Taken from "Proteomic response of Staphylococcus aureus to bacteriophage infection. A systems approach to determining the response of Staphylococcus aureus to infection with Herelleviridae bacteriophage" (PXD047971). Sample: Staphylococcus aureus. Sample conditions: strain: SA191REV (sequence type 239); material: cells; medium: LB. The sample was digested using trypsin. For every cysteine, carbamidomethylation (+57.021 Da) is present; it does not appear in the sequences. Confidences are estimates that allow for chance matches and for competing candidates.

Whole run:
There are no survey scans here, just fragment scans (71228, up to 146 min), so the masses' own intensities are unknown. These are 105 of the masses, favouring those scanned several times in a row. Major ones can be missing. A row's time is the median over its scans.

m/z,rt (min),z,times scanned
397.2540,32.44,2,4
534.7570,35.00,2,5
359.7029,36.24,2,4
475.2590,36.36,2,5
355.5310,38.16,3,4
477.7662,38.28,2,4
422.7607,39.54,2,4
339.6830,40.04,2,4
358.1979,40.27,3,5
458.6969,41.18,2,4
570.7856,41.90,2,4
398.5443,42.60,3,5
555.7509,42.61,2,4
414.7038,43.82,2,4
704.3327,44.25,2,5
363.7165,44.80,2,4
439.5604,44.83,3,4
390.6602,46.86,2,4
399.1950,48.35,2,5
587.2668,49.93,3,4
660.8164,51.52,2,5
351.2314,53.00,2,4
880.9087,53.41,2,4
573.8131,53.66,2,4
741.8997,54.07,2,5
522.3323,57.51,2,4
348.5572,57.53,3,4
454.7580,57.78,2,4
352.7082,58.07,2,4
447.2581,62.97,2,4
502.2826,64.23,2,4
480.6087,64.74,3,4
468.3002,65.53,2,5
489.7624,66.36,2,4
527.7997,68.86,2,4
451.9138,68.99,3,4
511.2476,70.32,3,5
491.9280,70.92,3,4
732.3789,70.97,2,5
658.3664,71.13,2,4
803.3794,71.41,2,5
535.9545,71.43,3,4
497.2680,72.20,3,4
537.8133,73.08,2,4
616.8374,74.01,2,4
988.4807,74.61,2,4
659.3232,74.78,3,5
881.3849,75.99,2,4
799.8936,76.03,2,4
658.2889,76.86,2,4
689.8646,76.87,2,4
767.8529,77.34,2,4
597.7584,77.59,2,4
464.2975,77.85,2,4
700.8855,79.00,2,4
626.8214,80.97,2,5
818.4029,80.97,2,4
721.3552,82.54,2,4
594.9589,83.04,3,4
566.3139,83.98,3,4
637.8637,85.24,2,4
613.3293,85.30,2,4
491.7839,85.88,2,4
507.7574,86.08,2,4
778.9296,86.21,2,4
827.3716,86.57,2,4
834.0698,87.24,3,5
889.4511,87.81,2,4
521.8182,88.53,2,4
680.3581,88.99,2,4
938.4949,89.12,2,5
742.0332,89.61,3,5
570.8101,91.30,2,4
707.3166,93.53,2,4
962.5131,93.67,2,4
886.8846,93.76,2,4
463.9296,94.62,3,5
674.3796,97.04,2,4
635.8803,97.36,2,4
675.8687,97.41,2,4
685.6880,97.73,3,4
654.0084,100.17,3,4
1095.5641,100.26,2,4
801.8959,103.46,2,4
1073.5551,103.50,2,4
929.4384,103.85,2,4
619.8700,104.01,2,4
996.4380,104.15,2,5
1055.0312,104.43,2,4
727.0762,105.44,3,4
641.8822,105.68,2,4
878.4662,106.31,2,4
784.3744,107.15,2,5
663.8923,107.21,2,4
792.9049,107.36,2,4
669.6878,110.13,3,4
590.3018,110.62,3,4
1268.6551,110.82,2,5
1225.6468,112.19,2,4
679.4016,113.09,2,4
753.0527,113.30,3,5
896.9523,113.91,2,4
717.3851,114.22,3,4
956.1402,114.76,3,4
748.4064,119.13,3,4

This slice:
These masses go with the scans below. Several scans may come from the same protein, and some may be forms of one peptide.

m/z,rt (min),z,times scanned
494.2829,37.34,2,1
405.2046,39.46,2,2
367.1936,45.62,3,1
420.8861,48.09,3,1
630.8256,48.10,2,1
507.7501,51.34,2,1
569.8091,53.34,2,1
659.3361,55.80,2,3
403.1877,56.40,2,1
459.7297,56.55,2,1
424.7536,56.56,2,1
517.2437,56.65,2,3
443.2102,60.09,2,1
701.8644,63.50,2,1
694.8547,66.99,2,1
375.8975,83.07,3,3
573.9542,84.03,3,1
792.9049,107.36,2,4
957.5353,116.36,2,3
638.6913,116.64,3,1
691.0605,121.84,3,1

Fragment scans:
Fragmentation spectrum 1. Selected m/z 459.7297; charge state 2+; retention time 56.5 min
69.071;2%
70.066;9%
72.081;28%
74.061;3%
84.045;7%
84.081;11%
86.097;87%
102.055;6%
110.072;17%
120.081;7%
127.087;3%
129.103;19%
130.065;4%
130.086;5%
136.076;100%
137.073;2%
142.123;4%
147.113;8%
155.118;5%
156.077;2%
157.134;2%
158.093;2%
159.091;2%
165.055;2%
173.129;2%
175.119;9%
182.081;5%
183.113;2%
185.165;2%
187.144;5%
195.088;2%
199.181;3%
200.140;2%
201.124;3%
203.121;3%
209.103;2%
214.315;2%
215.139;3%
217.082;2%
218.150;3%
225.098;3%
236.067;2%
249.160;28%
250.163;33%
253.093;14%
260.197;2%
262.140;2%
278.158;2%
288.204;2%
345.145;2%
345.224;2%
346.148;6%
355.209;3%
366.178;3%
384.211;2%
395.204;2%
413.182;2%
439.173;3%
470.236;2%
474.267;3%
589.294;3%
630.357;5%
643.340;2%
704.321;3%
ID: LTDDELGR 75% / another sequence or form 25%
From: Small ribosomal subunit protein uS13 (rpsM, P66387), if the peptide is right
Interpreted peaks: 74.061 -> Imm-T | 84.045 -> Imm-E-H2O | 86.097 -> Imm-L/I | 102.055 -> Imm-E | 158.093 -> y1-NH3 | 175.119 -> y1 | 187.144 -> a2 | 215.139 -> b2 | 345.224 -> y3 | 474.267 -> y4 | 589.294 -> y5 | 704.321 -> y6

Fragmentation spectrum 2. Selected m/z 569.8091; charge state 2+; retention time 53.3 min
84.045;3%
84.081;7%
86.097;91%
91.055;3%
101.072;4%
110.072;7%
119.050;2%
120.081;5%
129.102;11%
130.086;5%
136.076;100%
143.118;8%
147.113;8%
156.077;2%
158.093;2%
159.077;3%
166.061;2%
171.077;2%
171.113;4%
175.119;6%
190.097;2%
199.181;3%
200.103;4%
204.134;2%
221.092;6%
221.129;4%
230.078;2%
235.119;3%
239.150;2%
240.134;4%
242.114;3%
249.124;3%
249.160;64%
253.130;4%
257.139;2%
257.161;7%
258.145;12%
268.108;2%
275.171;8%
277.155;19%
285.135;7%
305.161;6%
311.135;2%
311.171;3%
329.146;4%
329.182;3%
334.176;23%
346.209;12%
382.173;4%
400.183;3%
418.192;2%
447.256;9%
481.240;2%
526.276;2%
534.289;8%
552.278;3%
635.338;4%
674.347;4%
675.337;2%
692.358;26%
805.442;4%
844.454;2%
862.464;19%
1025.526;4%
ID: IYGIGTSTAQK 99%
From: Small ribosomal subunit protein uS13 (rpsM, P66387)
Interpreted peaks: 84.045 -> Imm-Q-NH3 | 84.081 -> Imm-K-NH3 | 86.097 -> Imm-L/I | 101.072 -> Imm-Q | 129.102 -> y1-H2O | 130.086 -> y1-NH3 | 136.076 -> Imm-Y | 143.118 -> internal-GI-CO | 147.113 -> y1 | 159.077 -> internal-GT | 171.113 -> internal-GI | 200.103 -> internal-AQ | 221.092 -> internal-YG | 249.160 -> a2 | 257.161 -> y2-H2O | 258.145 -> y2-NH3 | 275.171 -> y2 | 277.155 -> b2 | 329.182 -> y3-NH3 | 334.176 -> b3 | 346.209 -> y3 | 447.256 -> b4 | 534.289 -> y5 | 635.338 -> y6 | 674.347 -> b7-H2O | 675.337 -> y7-NH3 | 692.358 -> b7 | 805.442 -> y8 | 844.454 -> y9-H2O | 862.464 -> y9 | 1025.526 -> y10

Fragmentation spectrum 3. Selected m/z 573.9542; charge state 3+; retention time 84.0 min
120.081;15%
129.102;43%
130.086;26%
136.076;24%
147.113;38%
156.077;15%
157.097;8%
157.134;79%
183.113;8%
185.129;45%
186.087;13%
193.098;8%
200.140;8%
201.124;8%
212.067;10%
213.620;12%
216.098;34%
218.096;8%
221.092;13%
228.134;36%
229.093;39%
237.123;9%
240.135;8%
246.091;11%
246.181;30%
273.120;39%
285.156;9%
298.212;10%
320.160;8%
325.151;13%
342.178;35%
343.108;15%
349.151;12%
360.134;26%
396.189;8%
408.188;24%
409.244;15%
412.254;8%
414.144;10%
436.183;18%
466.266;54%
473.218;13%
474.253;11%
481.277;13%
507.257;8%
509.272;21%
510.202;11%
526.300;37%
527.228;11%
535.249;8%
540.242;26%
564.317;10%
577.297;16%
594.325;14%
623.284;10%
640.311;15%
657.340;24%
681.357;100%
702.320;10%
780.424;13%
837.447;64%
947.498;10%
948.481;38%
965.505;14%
ID: unidentified
Seems to contain ions of: ALLNNMVQGVSQGYVK [z=3] - 147.113 -> y1 | 185.129 -> b2 | 246.181 -> y2 | 298.212 -> b3 | 409.244 -> y3 | 412.254 -> b4 | 466.266 -> y4 | 526.300 -> b5 | 594.325 -> y5 | 657.340 -> b6 | 681.357 -> y6 | 780.424 -> y7 | 837.447 -> y8 | 965.505 -> y9

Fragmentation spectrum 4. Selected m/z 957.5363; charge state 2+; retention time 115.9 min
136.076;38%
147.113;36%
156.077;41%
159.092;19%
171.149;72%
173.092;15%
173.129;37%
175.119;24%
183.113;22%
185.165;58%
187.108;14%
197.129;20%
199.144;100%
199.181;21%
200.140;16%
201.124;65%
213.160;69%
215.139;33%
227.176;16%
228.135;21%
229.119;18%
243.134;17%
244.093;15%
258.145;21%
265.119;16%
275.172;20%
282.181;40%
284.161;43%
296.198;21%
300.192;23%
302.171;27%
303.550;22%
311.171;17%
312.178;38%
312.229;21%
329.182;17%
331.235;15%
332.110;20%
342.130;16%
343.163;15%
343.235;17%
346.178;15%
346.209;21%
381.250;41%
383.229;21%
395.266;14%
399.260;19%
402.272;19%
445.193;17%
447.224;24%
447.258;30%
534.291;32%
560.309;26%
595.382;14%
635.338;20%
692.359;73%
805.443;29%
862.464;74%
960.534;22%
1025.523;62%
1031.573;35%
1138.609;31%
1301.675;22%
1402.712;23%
Against scan 2, the neutral mass is about 775.45 Da heavier. Shared peaks include scan 2's y1, y2, y3, y5, y6, y8, y9 and y10.
ID: VVISLTYIYGIGTSTAQK 99%
From: Small ribosomal subunit protein uS13 (rpsM, P66387)
Interpreted peaks: 136.076 -> Imm-Y | 147.113 -> y1 | 171.149 -> a2 | 173.092 -> internal-TA | 173.129 -> internal-IS-CO | 183.113 -> internal-IS-H2O | 185.165 -> internal-VI-CO | 197.129 -> internal-LT-H2O | 199.144 -> b2 | 201.124 -> internal-IS | 213.160 -> internal-VI | 215.139 -> internal-LT | 228.135 -> internal-GIG | 258.145 -> y2-NH3 | 265.119 -> internal-TY | 275.172 -> y2 | 282.181 -> internal-VIS-H2O | 284.161 -> internal-SLT-H2O | 300.192 -> internal-VIS | 302.171 -> internal-SLT | 312.229 -> b3 | 329.182 -> y3-NH3 | 346.209 -> y3 | 381.250 -> b4-H2O | 399.260 -> b4 | 447.258 -> y4 | 534.291 -> y5 | 595.382 -> b6-H2O | 635.338 -> y6 | 692.359 -> y7 | 805.443 -> y8 | 862.464 -> y9 | 1025.523 -> y10 | 1138.609 -> y11 | 1301.675 -> y12 | 1402.712 -> y13

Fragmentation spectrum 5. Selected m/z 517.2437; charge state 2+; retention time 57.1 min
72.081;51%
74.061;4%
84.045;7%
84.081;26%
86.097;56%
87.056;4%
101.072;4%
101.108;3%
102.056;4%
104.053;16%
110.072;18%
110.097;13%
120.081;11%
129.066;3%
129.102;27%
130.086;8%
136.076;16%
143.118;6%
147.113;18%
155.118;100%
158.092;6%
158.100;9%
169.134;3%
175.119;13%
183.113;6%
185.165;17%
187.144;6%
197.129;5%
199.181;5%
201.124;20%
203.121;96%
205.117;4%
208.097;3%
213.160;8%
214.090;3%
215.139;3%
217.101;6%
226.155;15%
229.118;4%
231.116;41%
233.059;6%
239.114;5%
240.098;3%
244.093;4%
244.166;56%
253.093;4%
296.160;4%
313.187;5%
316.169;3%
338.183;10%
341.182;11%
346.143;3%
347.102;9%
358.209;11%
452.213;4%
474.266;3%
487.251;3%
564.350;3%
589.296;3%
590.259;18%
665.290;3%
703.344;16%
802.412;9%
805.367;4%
ID: DLTDDELGR 90%
From: Small ribosomal subunit protein uS13 (rpsM, P66387)
Interpreted peaks: 74.061 -> Imm-T | 84.045 -> Imm-E-H2O | 86.097 -> Imm-L/I | 102.056 -> Imm-E | 158.092 -> y1-NH3 | 175.119 -> y1 | 201.124 -> a2 | 229.118 -> b2 | 474.266 -> y4 | 589.296 -> y5 | 805.367 -> y7

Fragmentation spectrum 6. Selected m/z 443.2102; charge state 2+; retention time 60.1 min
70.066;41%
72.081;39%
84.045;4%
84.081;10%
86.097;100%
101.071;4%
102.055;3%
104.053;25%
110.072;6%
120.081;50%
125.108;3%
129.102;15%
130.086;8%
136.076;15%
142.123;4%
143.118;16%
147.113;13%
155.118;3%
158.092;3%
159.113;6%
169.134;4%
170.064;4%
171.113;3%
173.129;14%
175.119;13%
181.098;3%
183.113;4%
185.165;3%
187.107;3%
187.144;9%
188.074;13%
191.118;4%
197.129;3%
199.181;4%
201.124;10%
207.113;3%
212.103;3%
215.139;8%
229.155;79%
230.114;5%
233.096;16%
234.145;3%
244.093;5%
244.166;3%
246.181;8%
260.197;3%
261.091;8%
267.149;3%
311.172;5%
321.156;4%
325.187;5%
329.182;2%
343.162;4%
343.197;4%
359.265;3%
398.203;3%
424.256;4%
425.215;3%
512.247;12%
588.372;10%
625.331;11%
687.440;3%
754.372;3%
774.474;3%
ID: MEISSYR 75% / another sequence or form 25%
From: Small ribosomal subunit protein uS13 (rpsM, P66387), if the peptide is right
Interpreted peaks: 84.045 -> Imm-E-H2O | 86.097 -> Imm-L/I | 102.055 -> Imm-E | 104.053 -> Imm-M | 136.076 -> Imm-Y | 158.092 -> y1-NH3 | 175.119 -> y1 | 233.096 -> a2 | 261.091 -> b2 | 321.156 -> y2-NH3 | 425.215 -> y3 | 512.247 -> y4 | 625.331 -> y5 | 754.372 -> y6

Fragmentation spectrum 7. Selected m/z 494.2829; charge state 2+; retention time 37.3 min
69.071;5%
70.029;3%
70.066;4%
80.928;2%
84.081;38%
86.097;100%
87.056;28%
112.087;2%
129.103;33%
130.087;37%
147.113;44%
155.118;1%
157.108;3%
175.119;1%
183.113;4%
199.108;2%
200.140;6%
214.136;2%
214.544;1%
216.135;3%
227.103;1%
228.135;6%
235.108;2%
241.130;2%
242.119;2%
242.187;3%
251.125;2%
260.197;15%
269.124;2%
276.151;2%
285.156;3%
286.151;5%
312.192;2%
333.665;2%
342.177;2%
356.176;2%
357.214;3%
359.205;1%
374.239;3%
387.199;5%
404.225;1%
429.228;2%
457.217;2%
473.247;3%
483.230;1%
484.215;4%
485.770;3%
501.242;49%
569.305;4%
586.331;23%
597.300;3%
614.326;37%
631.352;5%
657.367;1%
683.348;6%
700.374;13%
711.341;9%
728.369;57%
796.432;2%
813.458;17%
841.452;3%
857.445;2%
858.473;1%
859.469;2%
ID: RETNLNIK 99%
From: Small ribosomal subunit protein uS13 (rpsM, P66387)
Interpreted peaks: 84.081 -> Imm-K-NH3 | 86.097 -> Imm-L/I | 87.056 -> Imm-N | 112.087 -> Imm-R-NH3 | 129.103 -> y1-H2O | 130.087 -> y1-NH3 | 147.113 -> y1 | 200.140 -> internal-NL-CO | 228.135 -> internal-NL | 242.119 -> b4-H2O 2+ | 242.187 -> y2-H2O | 251.125 -> b4 2+ | 260.197 -> y2 | 269.124 -> b2-NH3 | 286.151 -> b2 | 342.177 -> internal-NLN | 356.176 -> b6-NH3 2+ | 357.214 -> y3-NH3 | 359.205 -> a3 | 374.239 -> y3 | 387.199 -> b3 | 473.247 -> a4 | 483.230 -> b4-H2O | 484.215 -> b4-NH3 | 485.770 -> prec-NH3 2+ | 501.242 -> b4 | 586.331 -> a5 | 597.300 -> b5-NH3 | 614.326 -> b5 | 700.374 -> a6 | 711.341 -> b6-NH3 | 728.369 -> b6 | 813.458 -> a7 | 841.452 -> b7

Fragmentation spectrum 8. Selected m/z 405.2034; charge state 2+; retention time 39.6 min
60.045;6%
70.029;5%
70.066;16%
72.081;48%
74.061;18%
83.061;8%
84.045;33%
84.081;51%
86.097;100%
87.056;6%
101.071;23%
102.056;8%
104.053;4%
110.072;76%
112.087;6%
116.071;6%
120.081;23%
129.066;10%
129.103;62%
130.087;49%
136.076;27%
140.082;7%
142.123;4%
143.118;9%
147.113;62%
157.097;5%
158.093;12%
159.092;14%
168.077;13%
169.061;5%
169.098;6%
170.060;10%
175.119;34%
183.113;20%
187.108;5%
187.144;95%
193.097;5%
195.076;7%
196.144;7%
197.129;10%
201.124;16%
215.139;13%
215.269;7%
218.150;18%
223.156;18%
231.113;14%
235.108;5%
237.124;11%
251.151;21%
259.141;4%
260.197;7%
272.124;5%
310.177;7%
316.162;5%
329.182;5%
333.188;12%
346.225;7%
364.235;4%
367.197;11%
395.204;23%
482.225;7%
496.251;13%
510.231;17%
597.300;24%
ID: EVVDGYK 60% / another sequence or form 40%
From: Small ribosomal subunit protein uS13 (rpsM, P66387), if the peptide is right
Interpreted peaks: 72.081 -> Imm-V | 84.045 -> Imm-E-H2O | 84.081 -> Imm-K-NH3 | 102.056 -> a1 | 129.103 -> y1-H2O | 130.087 -> y1-NH3 | 136.076 -> Imm-Y | 147.113 -> y1 | 201.124 -> a2 | 310.177 -> y2 | 367.197 -> y3 | 482.225 -> y4

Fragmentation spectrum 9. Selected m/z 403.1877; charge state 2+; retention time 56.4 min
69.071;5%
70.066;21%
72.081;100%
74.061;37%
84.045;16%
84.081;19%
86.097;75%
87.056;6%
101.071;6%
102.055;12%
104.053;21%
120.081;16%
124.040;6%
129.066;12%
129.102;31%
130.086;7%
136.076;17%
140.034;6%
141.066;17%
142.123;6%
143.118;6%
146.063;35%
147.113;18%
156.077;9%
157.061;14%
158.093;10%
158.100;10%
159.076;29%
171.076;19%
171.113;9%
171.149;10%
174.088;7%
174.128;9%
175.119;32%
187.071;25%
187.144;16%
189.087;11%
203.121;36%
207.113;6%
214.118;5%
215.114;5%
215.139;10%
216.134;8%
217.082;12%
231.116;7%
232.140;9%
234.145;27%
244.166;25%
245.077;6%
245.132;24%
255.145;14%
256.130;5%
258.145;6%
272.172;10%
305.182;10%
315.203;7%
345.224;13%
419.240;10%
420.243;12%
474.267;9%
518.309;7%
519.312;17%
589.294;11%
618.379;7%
Relative to scan 5, the neutral mass is about 228.11 Da lighter. The peaks in common include that scan's y1, y4 and y5.
ID: TDDELGR 80% / another sequence or form 20%
From: Small ribosomal subunit protein uS13 (rpsM, P66387), if the peptide is right
Interpreted peaks: 74.061 -> a1 | 84.045 -> Imm-E-H2O | 86.097 -> Imm-L/I | 102.055 -> Imm-E | 158.093 -> y1-NH3 | 175.119 -> y1 | 189.087 -> a2 | 215.114 -> y2-NH3 | 217.082 -> b2 | 232.140 -> y2 | 345.224 -> y3 | 474.267 -> y4 | 589.294 -> y5

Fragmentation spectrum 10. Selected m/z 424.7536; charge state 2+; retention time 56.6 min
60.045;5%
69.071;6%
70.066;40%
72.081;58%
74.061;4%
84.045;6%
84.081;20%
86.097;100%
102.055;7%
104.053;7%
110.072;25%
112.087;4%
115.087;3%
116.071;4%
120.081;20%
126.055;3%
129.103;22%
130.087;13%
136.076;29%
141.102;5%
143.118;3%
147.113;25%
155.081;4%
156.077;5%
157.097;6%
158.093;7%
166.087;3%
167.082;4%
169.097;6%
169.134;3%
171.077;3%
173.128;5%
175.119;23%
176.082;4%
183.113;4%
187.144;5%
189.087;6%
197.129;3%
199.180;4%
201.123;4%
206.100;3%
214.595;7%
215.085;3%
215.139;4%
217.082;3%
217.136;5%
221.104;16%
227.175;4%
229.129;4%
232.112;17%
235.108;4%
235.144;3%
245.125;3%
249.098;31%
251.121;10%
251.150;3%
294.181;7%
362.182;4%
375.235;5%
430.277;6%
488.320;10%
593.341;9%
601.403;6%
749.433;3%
ID: VGVYAIAR 99%
From: Na(+)/H(+) antiporter subunit D1 (mnhD1, P60686)
Interpreted peaks: 72.081 -> Imm-V | 86.097 -> Imm-L/I | 112.087 -> Imm-R-NH3 | 129.103 -> a2 | 136.076 -> Imm-Y | 157.097 -> b2 | 158.093 -> y1-NH3 | 175.119 -> y1 | 229.129 -> y2-NH3 | 430.277 -> y4 | 593.341 -> y5 | 749.433 -> y7

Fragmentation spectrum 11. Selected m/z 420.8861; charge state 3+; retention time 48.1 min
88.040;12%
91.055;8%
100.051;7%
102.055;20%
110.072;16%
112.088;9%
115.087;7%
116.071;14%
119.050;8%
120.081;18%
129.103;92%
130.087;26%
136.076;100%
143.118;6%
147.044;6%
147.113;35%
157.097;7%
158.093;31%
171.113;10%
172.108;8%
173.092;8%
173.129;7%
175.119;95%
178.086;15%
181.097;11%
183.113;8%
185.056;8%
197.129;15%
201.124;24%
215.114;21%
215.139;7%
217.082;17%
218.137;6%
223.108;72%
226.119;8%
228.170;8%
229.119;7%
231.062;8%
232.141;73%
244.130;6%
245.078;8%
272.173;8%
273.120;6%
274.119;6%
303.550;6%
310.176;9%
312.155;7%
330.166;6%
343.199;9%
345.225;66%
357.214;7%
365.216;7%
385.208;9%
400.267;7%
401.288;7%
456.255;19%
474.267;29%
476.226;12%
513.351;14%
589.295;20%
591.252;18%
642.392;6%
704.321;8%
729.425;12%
Compared with scan 5, the neutral mass is about 227.16 Da heavier. Shared peaks include scan 5's y1, y4 and y5.
ID: VKDLTDDELGR 98%
From: Small ribosomal subunit protein uS13 (rpsM, P66387)
Interpreted peaks: 88.040 -> Imm-D | 102.055 -> Imm-E | 112.088 -> Imm-R-NH3 | 158.093 -> y1-NH3 | 175.119 -> y1 | 215.114 -> y2-NH3 | 228.170 -> b2 | 232.141 -> y2 | 312.155 -> internal-DLT-H2O | 330.166 -> internal-DLT | 343.199 -> b3 | 345.225 -> y3 | 357.214 -> internal-KDL | 456.255 -> y4-H2O | 474.267 -> y4 | 589.295 -> y5 | 704.321 -> y6

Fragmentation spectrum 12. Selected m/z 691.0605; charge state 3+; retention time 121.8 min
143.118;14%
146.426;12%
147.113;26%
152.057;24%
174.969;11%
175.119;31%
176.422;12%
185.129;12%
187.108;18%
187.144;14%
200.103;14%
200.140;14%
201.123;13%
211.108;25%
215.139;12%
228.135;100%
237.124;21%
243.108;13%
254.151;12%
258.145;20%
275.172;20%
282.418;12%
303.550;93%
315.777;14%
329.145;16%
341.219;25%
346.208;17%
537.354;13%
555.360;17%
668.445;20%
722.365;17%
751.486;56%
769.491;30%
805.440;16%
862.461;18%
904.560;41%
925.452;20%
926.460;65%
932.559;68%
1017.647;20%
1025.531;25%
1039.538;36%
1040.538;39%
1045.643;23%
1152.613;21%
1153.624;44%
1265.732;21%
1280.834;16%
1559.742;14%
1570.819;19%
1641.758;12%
ID: RVVISLTYIYGIGTSTAQK at M+1 99%
From: Small ribosomal subunit protein uS13 (rpsM, P66387)
Interpreted peaks: 147.113 -> y1 | 228.135 -> internal-GIG | 258.145 -> y2-NH3 | 275.172 -> y2 | 346.208 -> y3 | 537.354 -> b5-H2O | 555.360 -> b5 | 668.445 -> b6 | 751.486 -> b7-H2O | 769.491 -> b7 | 805.440 -> y8 | 862.461 -> y9 | 904.560 -> a8 | 932.559 -> b8 | 1017.647 -> a9 | 1025.531 -> y10 | 1045.643 -> b9 | 1265.732 -> b11

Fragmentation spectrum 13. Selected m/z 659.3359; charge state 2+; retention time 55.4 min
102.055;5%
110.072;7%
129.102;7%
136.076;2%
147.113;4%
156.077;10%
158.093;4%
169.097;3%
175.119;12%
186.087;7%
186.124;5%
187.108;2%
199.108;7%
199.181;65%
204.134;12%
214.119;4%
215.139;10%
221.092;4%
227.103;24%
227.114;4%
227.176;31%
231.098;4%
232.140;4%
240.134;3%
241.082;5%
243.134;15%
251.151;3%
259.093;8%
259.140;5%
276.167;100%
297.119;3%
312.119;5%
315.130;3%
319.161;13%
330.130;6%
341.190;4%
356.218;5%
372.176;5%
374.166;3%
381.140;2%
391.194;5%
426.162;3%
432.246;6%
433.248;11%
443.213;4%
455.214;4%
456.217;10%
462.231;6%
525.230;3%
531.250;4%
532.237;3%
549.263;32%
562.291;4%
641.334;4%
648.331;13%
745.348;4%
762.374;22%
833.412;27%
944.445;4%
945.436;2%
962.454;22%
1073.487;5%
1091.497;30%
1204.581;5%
ID: ILEEANVSADTR 99%
From: Small ribosomal subunit protein uS13 (rpsM, P66387)
Interpreted peaks: 102.055 -> Imm-E | 158.093 -> y1-NH3 | 169.097 -> internal-VS-H2O | 175.119 -> y1 | 186.087 -> internal-AN | 186.124 -> internal-NV-CO | 187.108 -> internal-VS | 199.181 -> a2 | 214.119 -> internal-NV | 215.139 -> internal-LE-CO | 227.176 -> b2 | 231.098 -> internal-EE-CO | 241.082 -> internal-EE-H2O | 243.134 -> internal-LE | 259.093 -> internal-EE | 259.140 -> y2-NH3 | 276.167 -> y2 | 297.119 -> internal-EAN-H2O | 312.119 -> internal-EEA-H2O | 315.130 -> internal-EAN | 330.130 -> internal-EEA | 356.218 -> b3 | 372.176 -> internal-LEE | 374.166 -> y3-NH3 | 391.194 -> y3 | 443.213 -> internal-LEEA | 462.231 -> y4 | 531.250 -> y5-H2O | 532.237 -> y5-NH3 | 549.263 -> y5 | 648.331 -> y6 | 745.348 -> y7-NH3 | 762.374 -> y7 | 833.412 -> y8 | 944.445 -> y9-H2O | 945.436 -> y9-NH3 | 962.454 -> y9 | 1073.487 -> y10-H2O | 1091.497 -> y10 | 1204.581 -> y11

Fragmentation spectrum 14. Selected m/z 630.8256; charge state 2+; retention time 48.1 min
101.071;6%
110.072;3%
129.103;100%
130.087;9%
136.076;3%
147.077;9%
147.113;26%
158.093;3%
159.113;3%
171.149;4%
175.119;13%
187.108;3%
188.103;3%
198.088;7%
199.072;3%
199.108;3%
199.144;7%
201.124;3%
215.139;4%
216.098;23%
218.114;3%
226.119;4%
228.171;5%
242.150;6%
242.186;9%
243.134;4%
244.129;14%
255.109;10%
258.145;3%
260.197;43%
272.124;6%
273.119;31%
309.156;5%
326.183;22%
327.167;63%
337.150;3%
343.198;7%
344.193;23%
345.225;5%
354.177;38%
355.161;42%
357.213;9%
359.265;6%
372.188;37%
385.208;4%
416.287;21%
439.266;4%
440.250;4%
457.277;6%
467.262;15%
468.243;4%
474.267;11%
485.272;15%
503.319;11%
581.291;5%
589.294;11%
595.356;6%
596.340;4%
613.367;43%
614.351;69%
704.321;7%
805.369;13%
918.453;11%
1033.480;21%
Same neutral mass as scan 11, in a different charge state and at about the same time. Recurring here: that scan's b2, b3, y1, y3, y4, y5 and y6.
ID: VKDLTDDELGR 90%
From: Small ribosomal subunit protein uS13 (rpsM, P66387)
Interpreted peaks: 158.093 -> y1-NH3 | 175.119 -> y1 | 228.171 -> b2 | 343.198 -> b3 | 345.225 -> y3 | 474.267 -> y4 | 581.291 -> y10 2+ | 589.294 -> y5 | 704.321 -> y6 | 805.369 -> y7 | 918.453 -> y8 | 1033.480 -> y9

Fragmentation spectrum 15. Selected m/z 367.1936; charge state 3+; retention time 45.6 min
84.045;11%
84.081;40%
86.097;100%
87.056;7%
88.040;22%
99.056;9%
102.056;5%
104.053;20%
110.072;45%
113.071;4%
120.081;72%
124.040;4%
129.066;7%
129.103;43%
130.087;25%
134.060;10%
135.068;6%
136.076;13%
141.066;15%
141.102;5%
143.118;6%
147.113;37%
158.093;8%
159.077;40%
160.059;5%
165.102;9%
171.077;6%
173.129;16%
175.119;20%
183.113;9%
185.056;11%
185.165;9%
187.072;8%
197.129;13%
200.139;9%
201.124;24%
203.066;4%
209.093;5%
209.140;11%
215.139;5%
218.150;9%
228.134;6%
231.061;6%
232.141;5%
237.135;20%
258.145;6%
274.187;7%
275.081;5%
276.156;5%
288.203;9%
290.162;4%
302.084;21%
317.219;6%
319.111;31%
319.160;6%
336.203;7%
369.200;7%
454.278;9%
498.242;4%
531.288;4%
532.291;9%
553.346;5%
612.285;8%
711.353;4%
ID: FQIVNEHGR 98%
From: YwpF protein (E1948_11060, A0AAE6KBU8)
Interpreted peaks: 84.045 -> Imm-E-H2O | 86.097 -> Imm-L/I | 87.056 -> Imm-N | 102.056 -> Imm-E | 110.072 -> Imm-H | 120.081 -> Imm-F | 158.093 -> y1-NH3 | 175.119 -> y1 | 232.141 -> y2 | 369.200 -> y3 | 498.242 -> y4 | 612.285 -> y5 | 711.353 -> y6

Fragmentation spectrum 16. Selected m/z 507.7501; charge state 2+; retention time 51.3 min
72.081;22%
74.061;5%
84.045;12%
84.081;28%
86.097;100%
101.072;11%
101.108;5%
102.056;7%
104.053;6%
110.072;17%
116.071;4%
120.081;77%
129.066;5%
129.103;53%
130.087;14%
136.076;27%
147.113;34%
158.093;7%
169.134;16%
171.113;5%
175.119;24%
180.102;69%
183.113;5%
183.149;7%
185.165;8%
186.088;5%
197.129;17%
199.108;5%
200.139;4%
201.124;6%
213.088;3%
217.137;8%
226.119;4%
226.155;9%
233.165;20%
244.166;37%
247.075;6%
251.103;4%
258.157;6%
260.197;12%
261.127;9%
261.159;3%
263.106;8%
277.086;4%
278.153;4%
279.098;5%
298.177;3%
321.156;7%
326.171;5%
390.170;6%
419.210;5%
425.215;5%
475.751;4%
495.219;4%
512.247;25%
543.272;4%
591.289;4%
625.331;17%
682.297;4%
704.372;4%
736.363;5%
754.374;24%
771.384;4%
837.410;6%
ID: LM[+15.9949]EISSYR 99%
From: Small ribosomal subunit protein uS13 (rpsM, P66387)
Interpreted peaks: 84.045 -> Imm-E-H2O | 86.097 -> Imm-L/I | 102.056 -> Imm-E | 104.053 -> Imm-M | 136.076 -> Imm-Y | 158.093 -> y1-NH3 | 175.119 -> y1 | 197.129 -> b2-CH4SO | 261.127 -> b2 | 321.156 -> y2-NH3 | 326.171 -> b3-CH4SO | 390.170 -> b3 | 425.215 -> y3 | 475.751 -> prec-CH4SO 2+ | 495.219 -> y4-NH3 | 512.247 -> y4 | 625.331 -> y5 | 736.363 -> y6-H2O | 754.374 -> y6 | 837.410 -> y7-CH4SO

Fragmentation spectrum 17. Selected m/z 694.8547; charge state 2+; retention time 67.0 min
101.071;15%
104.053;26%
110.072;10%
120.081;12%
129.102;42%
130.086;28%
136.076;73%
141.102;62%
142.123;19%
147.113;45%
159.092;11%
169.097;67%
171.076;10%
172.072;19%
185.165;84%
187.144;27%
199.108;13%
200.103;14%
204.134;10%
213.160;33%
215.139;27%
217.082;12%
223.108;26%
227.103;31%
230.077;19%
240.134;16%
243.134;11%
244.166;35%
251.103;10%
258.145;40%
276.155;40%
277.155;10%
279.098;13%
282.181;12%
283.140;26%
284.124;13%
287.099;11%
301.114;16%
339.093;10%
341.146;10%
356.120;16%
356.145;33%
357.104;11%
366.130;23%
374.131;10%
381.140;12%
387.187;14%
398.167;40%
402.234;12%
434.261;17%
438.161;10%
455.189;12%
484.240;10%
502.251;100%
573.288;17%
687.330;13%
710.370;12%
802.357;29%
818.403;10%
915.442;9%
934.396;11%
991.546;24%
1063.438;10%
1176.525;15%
ID: PANDPALFESTVK 99%
From: YwpF protein (E1948_11060, A0AAE6KBU8)
Interpreted peaks: 120.081 -> Imm-F | 129.102 -> y1-H2O | 130.086 -> y1-NH3 | 141.102 -> a2 | 147.113 -> y1 | 169.097 -> b2 | 282.181 -> internal-PAL | 283.140 -> b3 | 284.124 -> internal-DPA | 301.114 -> internal-AND | 381.140 -> b4-NH3 | 398.167 -> b4 | 434.261 -> y4 | 710.370 -> y6 | 991.546 -> y9

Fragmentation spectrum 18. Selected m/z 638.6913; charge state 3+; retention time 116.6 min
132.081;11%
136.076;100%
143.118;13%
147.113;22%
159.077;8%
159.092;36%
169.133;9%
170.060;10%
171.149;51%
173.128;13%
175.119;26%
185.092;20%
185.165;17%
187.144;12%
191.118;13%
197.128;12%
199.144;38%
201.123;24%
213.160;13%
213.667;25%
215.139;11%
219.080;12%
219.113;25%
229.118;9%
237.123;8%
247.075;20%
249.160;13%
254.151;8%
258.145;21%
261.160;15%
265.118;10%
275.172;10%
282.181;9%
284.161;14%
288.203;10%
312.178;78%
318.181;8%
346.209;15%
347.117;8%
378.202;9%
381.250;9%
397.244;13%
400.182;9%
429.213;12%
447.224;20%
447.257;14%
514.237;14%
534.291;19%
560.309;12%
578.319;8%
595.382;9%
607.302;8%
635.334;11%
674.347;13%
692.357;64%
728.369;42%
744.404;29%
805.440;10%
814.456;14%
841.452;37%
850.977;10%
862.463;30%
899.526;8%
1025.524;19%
The same neutral mass as scan 4, in a different charge state. Shared peaks include that scan's y3, y4, y5, y6, y7, y8, y9 and y10.
ID: VVISLTYIYGIGTSTAQK 99%
From: Small ribosomal subunit protein uS13 (rpsM, P66387)
Interpreted peaks: 136.076 -> Imm-Y | 147.113 -> y1 | 171.149 -> a2 | 199.144 -> b2 | 258.145 -> y2-NH3 | 275.172 -> y2 | 346.209 -> y3 | 378.202 -> internal-LTY | 381.250 -> b4-H2O | 447.257 -> y4 | 534.291 -> y5 | 595.382 -> b6-H2O | 635.334 -> y6 | 674.347 -> y7-H2O | 692.357 -> y7 | 805.440 -> y8 | 862.463 -> y9 | 1025.524 -> y10

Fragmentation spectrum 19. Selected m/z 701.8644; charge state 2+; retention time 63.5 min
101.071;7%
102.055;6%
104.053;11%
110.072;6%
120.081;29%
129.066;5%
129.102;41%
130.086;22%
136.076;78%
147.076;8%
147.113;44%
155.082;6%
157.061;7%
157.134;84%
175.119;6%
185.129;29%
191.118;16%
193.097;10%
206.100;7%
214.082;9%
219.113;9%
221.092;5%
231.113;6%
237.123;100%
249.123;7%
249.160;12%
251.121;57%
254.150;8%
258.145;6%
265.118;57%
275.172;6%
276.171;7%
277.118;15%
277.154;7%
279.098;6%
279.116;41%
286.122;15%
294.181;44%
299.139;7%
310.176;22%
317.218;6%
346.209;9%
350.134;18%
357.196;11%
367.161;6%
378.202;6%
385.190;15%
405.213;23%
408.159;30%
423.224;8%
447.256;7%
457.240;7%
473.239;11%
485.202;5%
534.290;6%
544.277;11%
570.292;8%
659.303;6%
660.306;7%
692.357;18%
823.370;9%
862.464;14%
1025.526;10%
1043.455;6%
Compared with scan 2, this peptide measures about 264.11 Da heavier. Recurring here: scan 2's y1, y2, y3, y5, y9 and y10.
ID: TYIYGIGTSTAQK 99%
From: Small ribosomal subunit protein uS13 (rpsM, P66387)
Interpreted peaks: 101.071 -> Imm-Q | 129.102 -> y1-H2O | 130.086 -> y1-NH3 | 136.076 -> Imm-Y | 147.113 -> y1 | 237.123 -> a2 | 258.145 -> y2-NH3 | 265.118 -> b2 | 275.172 -> y2 | 346.209 -> y3 | 378.202 -> b3 | 423.224 -> y9-NH3 2+ | 447.256 -> y4 | 534.290 -> y5 | 692.357 -> y7 | 862.464 -> y9 | 1025.526 -> y10

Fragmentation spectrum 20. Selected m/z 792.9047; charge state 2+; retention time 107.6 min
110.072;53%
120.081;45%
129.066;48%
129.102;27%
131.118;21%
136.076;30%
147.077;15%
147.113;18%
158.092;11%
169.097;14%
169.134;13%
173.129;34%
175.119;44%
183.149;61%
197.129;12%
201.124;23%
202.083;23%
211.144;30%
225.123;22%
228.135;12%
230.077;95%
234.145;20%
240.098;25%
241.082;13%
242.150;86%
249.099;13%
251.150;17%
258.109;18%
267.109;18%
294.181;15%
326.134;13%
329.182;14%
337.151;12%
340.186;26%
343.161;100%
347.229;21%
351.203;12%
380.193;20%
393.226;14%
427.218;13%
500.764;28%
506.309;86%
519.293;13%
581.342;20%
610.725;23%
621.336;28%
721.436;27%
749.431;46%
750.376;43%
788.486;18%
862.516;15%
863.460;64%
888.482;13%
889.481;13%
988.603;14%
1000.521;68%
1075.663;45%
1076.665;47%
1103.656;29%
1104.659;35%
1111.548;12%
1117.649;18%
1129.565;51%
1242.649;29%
ID: unidentified

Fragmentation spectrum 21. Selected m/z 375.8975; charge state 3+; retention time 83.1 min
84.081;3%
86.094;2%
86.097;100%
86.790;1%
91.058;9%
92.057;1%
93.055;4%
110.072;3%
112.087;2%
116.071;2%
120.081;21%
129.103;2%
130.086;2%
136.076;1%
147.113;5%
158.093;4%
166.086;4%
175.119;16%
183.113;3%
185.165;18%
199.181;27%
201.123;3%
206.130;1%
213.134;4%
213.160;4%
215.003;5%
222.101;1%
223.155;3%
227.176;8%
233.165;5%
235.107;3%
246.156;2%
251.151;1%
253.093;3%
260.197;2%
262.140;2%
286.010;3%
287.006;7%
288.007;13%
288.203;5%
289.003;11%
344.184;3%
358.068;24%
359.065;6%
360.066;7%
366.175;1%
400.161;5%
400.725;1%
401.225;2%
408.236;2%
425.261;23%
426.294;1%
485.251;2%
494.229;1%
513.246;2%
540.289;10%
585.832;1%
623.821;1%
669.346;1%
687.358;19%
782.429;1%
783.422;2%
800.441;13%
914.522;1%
ID: IVILFVMYK 95%
From: Mating channel protein (GF572_07270, A0A6A8FZA0)
Interpreted peaks: 84.081 -> Imm-K-NH3 | 86.097 -> Imm-L/I | 120.081 -> Imm-F | 129.103 -> y1-H2O | 130.086 -> y1-NH3 | 136.076 -> Imm-Y | 147.113 -> y1 | 185.165 -> a2 | 199.181 -> internal-IL-CO | 213.160 -> b2 | 227.176 -> internal-IL | 344.184 -> y5 2+ | 400.725 -> y6 2+ | 540.289 -> y4 | 687.358 -> y5 | 783.422 -> y6-NH3 | 800.441 -> y6

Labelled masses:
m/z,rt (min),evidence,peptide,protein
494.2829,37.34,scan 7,RETNLNIK,rpsM
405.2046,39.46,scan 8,EVVDGYK (uncertain),"rpsM, if the peptide is right"
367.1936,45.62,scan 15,FQIVNEHGR,YwpF protein (A0AAE6KBU8)
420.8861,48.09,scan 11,VKDLTDDELGR,rpsM
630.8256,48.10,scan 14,VKDLTDDELGR,rpsM
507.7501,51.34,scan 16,LM[+15.9949]EISSYR,rpsM
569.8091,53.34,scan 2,IYGIGTSTAQK,rpsM
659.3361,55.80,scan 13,ILEEANVSADTR,rpsM
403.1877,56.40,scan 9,TDDELGR (uncertain),"rpsM, if the peptide is right"
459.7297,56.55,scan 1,LTDDELGR (uncertain),"rpsM, if the peptide is right"
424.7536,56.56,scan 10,VGVYAIAR,mnhD1
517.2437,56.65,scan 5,DLTDDELGR,rpsM
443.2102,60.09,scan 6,MEISSYR (uncertain),"rpsM, if the peptide is right"
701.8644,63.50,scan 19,TYIYGIGTSTAQK,rpsM
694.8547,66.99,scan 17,PANDPALFESTVK,YwpF protein (A0AAE6KBU8)
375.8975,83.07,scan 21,IVILFVMYK,Mating channel protein (A0A6A8FZA0)
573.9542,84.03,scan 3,unknown,-
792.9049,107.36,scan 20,unknown,-
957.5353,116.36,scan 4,VVISLTYIYGIGTSTAQK,rpsM
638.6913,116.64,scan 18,VVISLTYIYGIGTSTAQK,rpsM
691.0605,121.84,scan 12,RVVISLTYIYGIGTSTAQK at M+1,rpsM

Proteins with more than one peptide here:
- Scans 2, 4, 5, 7, 11, 12, 13, 14, 16, 18 and 19: 9 peptides of Small ribosomal subunit protein uS13 (rpsM, P66387). These scans cover residues 14-55, 71-78 and 80-87 of its 121 residues. Scans 1, 6, 8 and 9 may belong here too.
- Scans 15 and 17: 2 peptides of YwpF protein (E1948_11060, A0AAE6KBU8). These scans cover residues 30-38 and 92-104 of its 167 residues.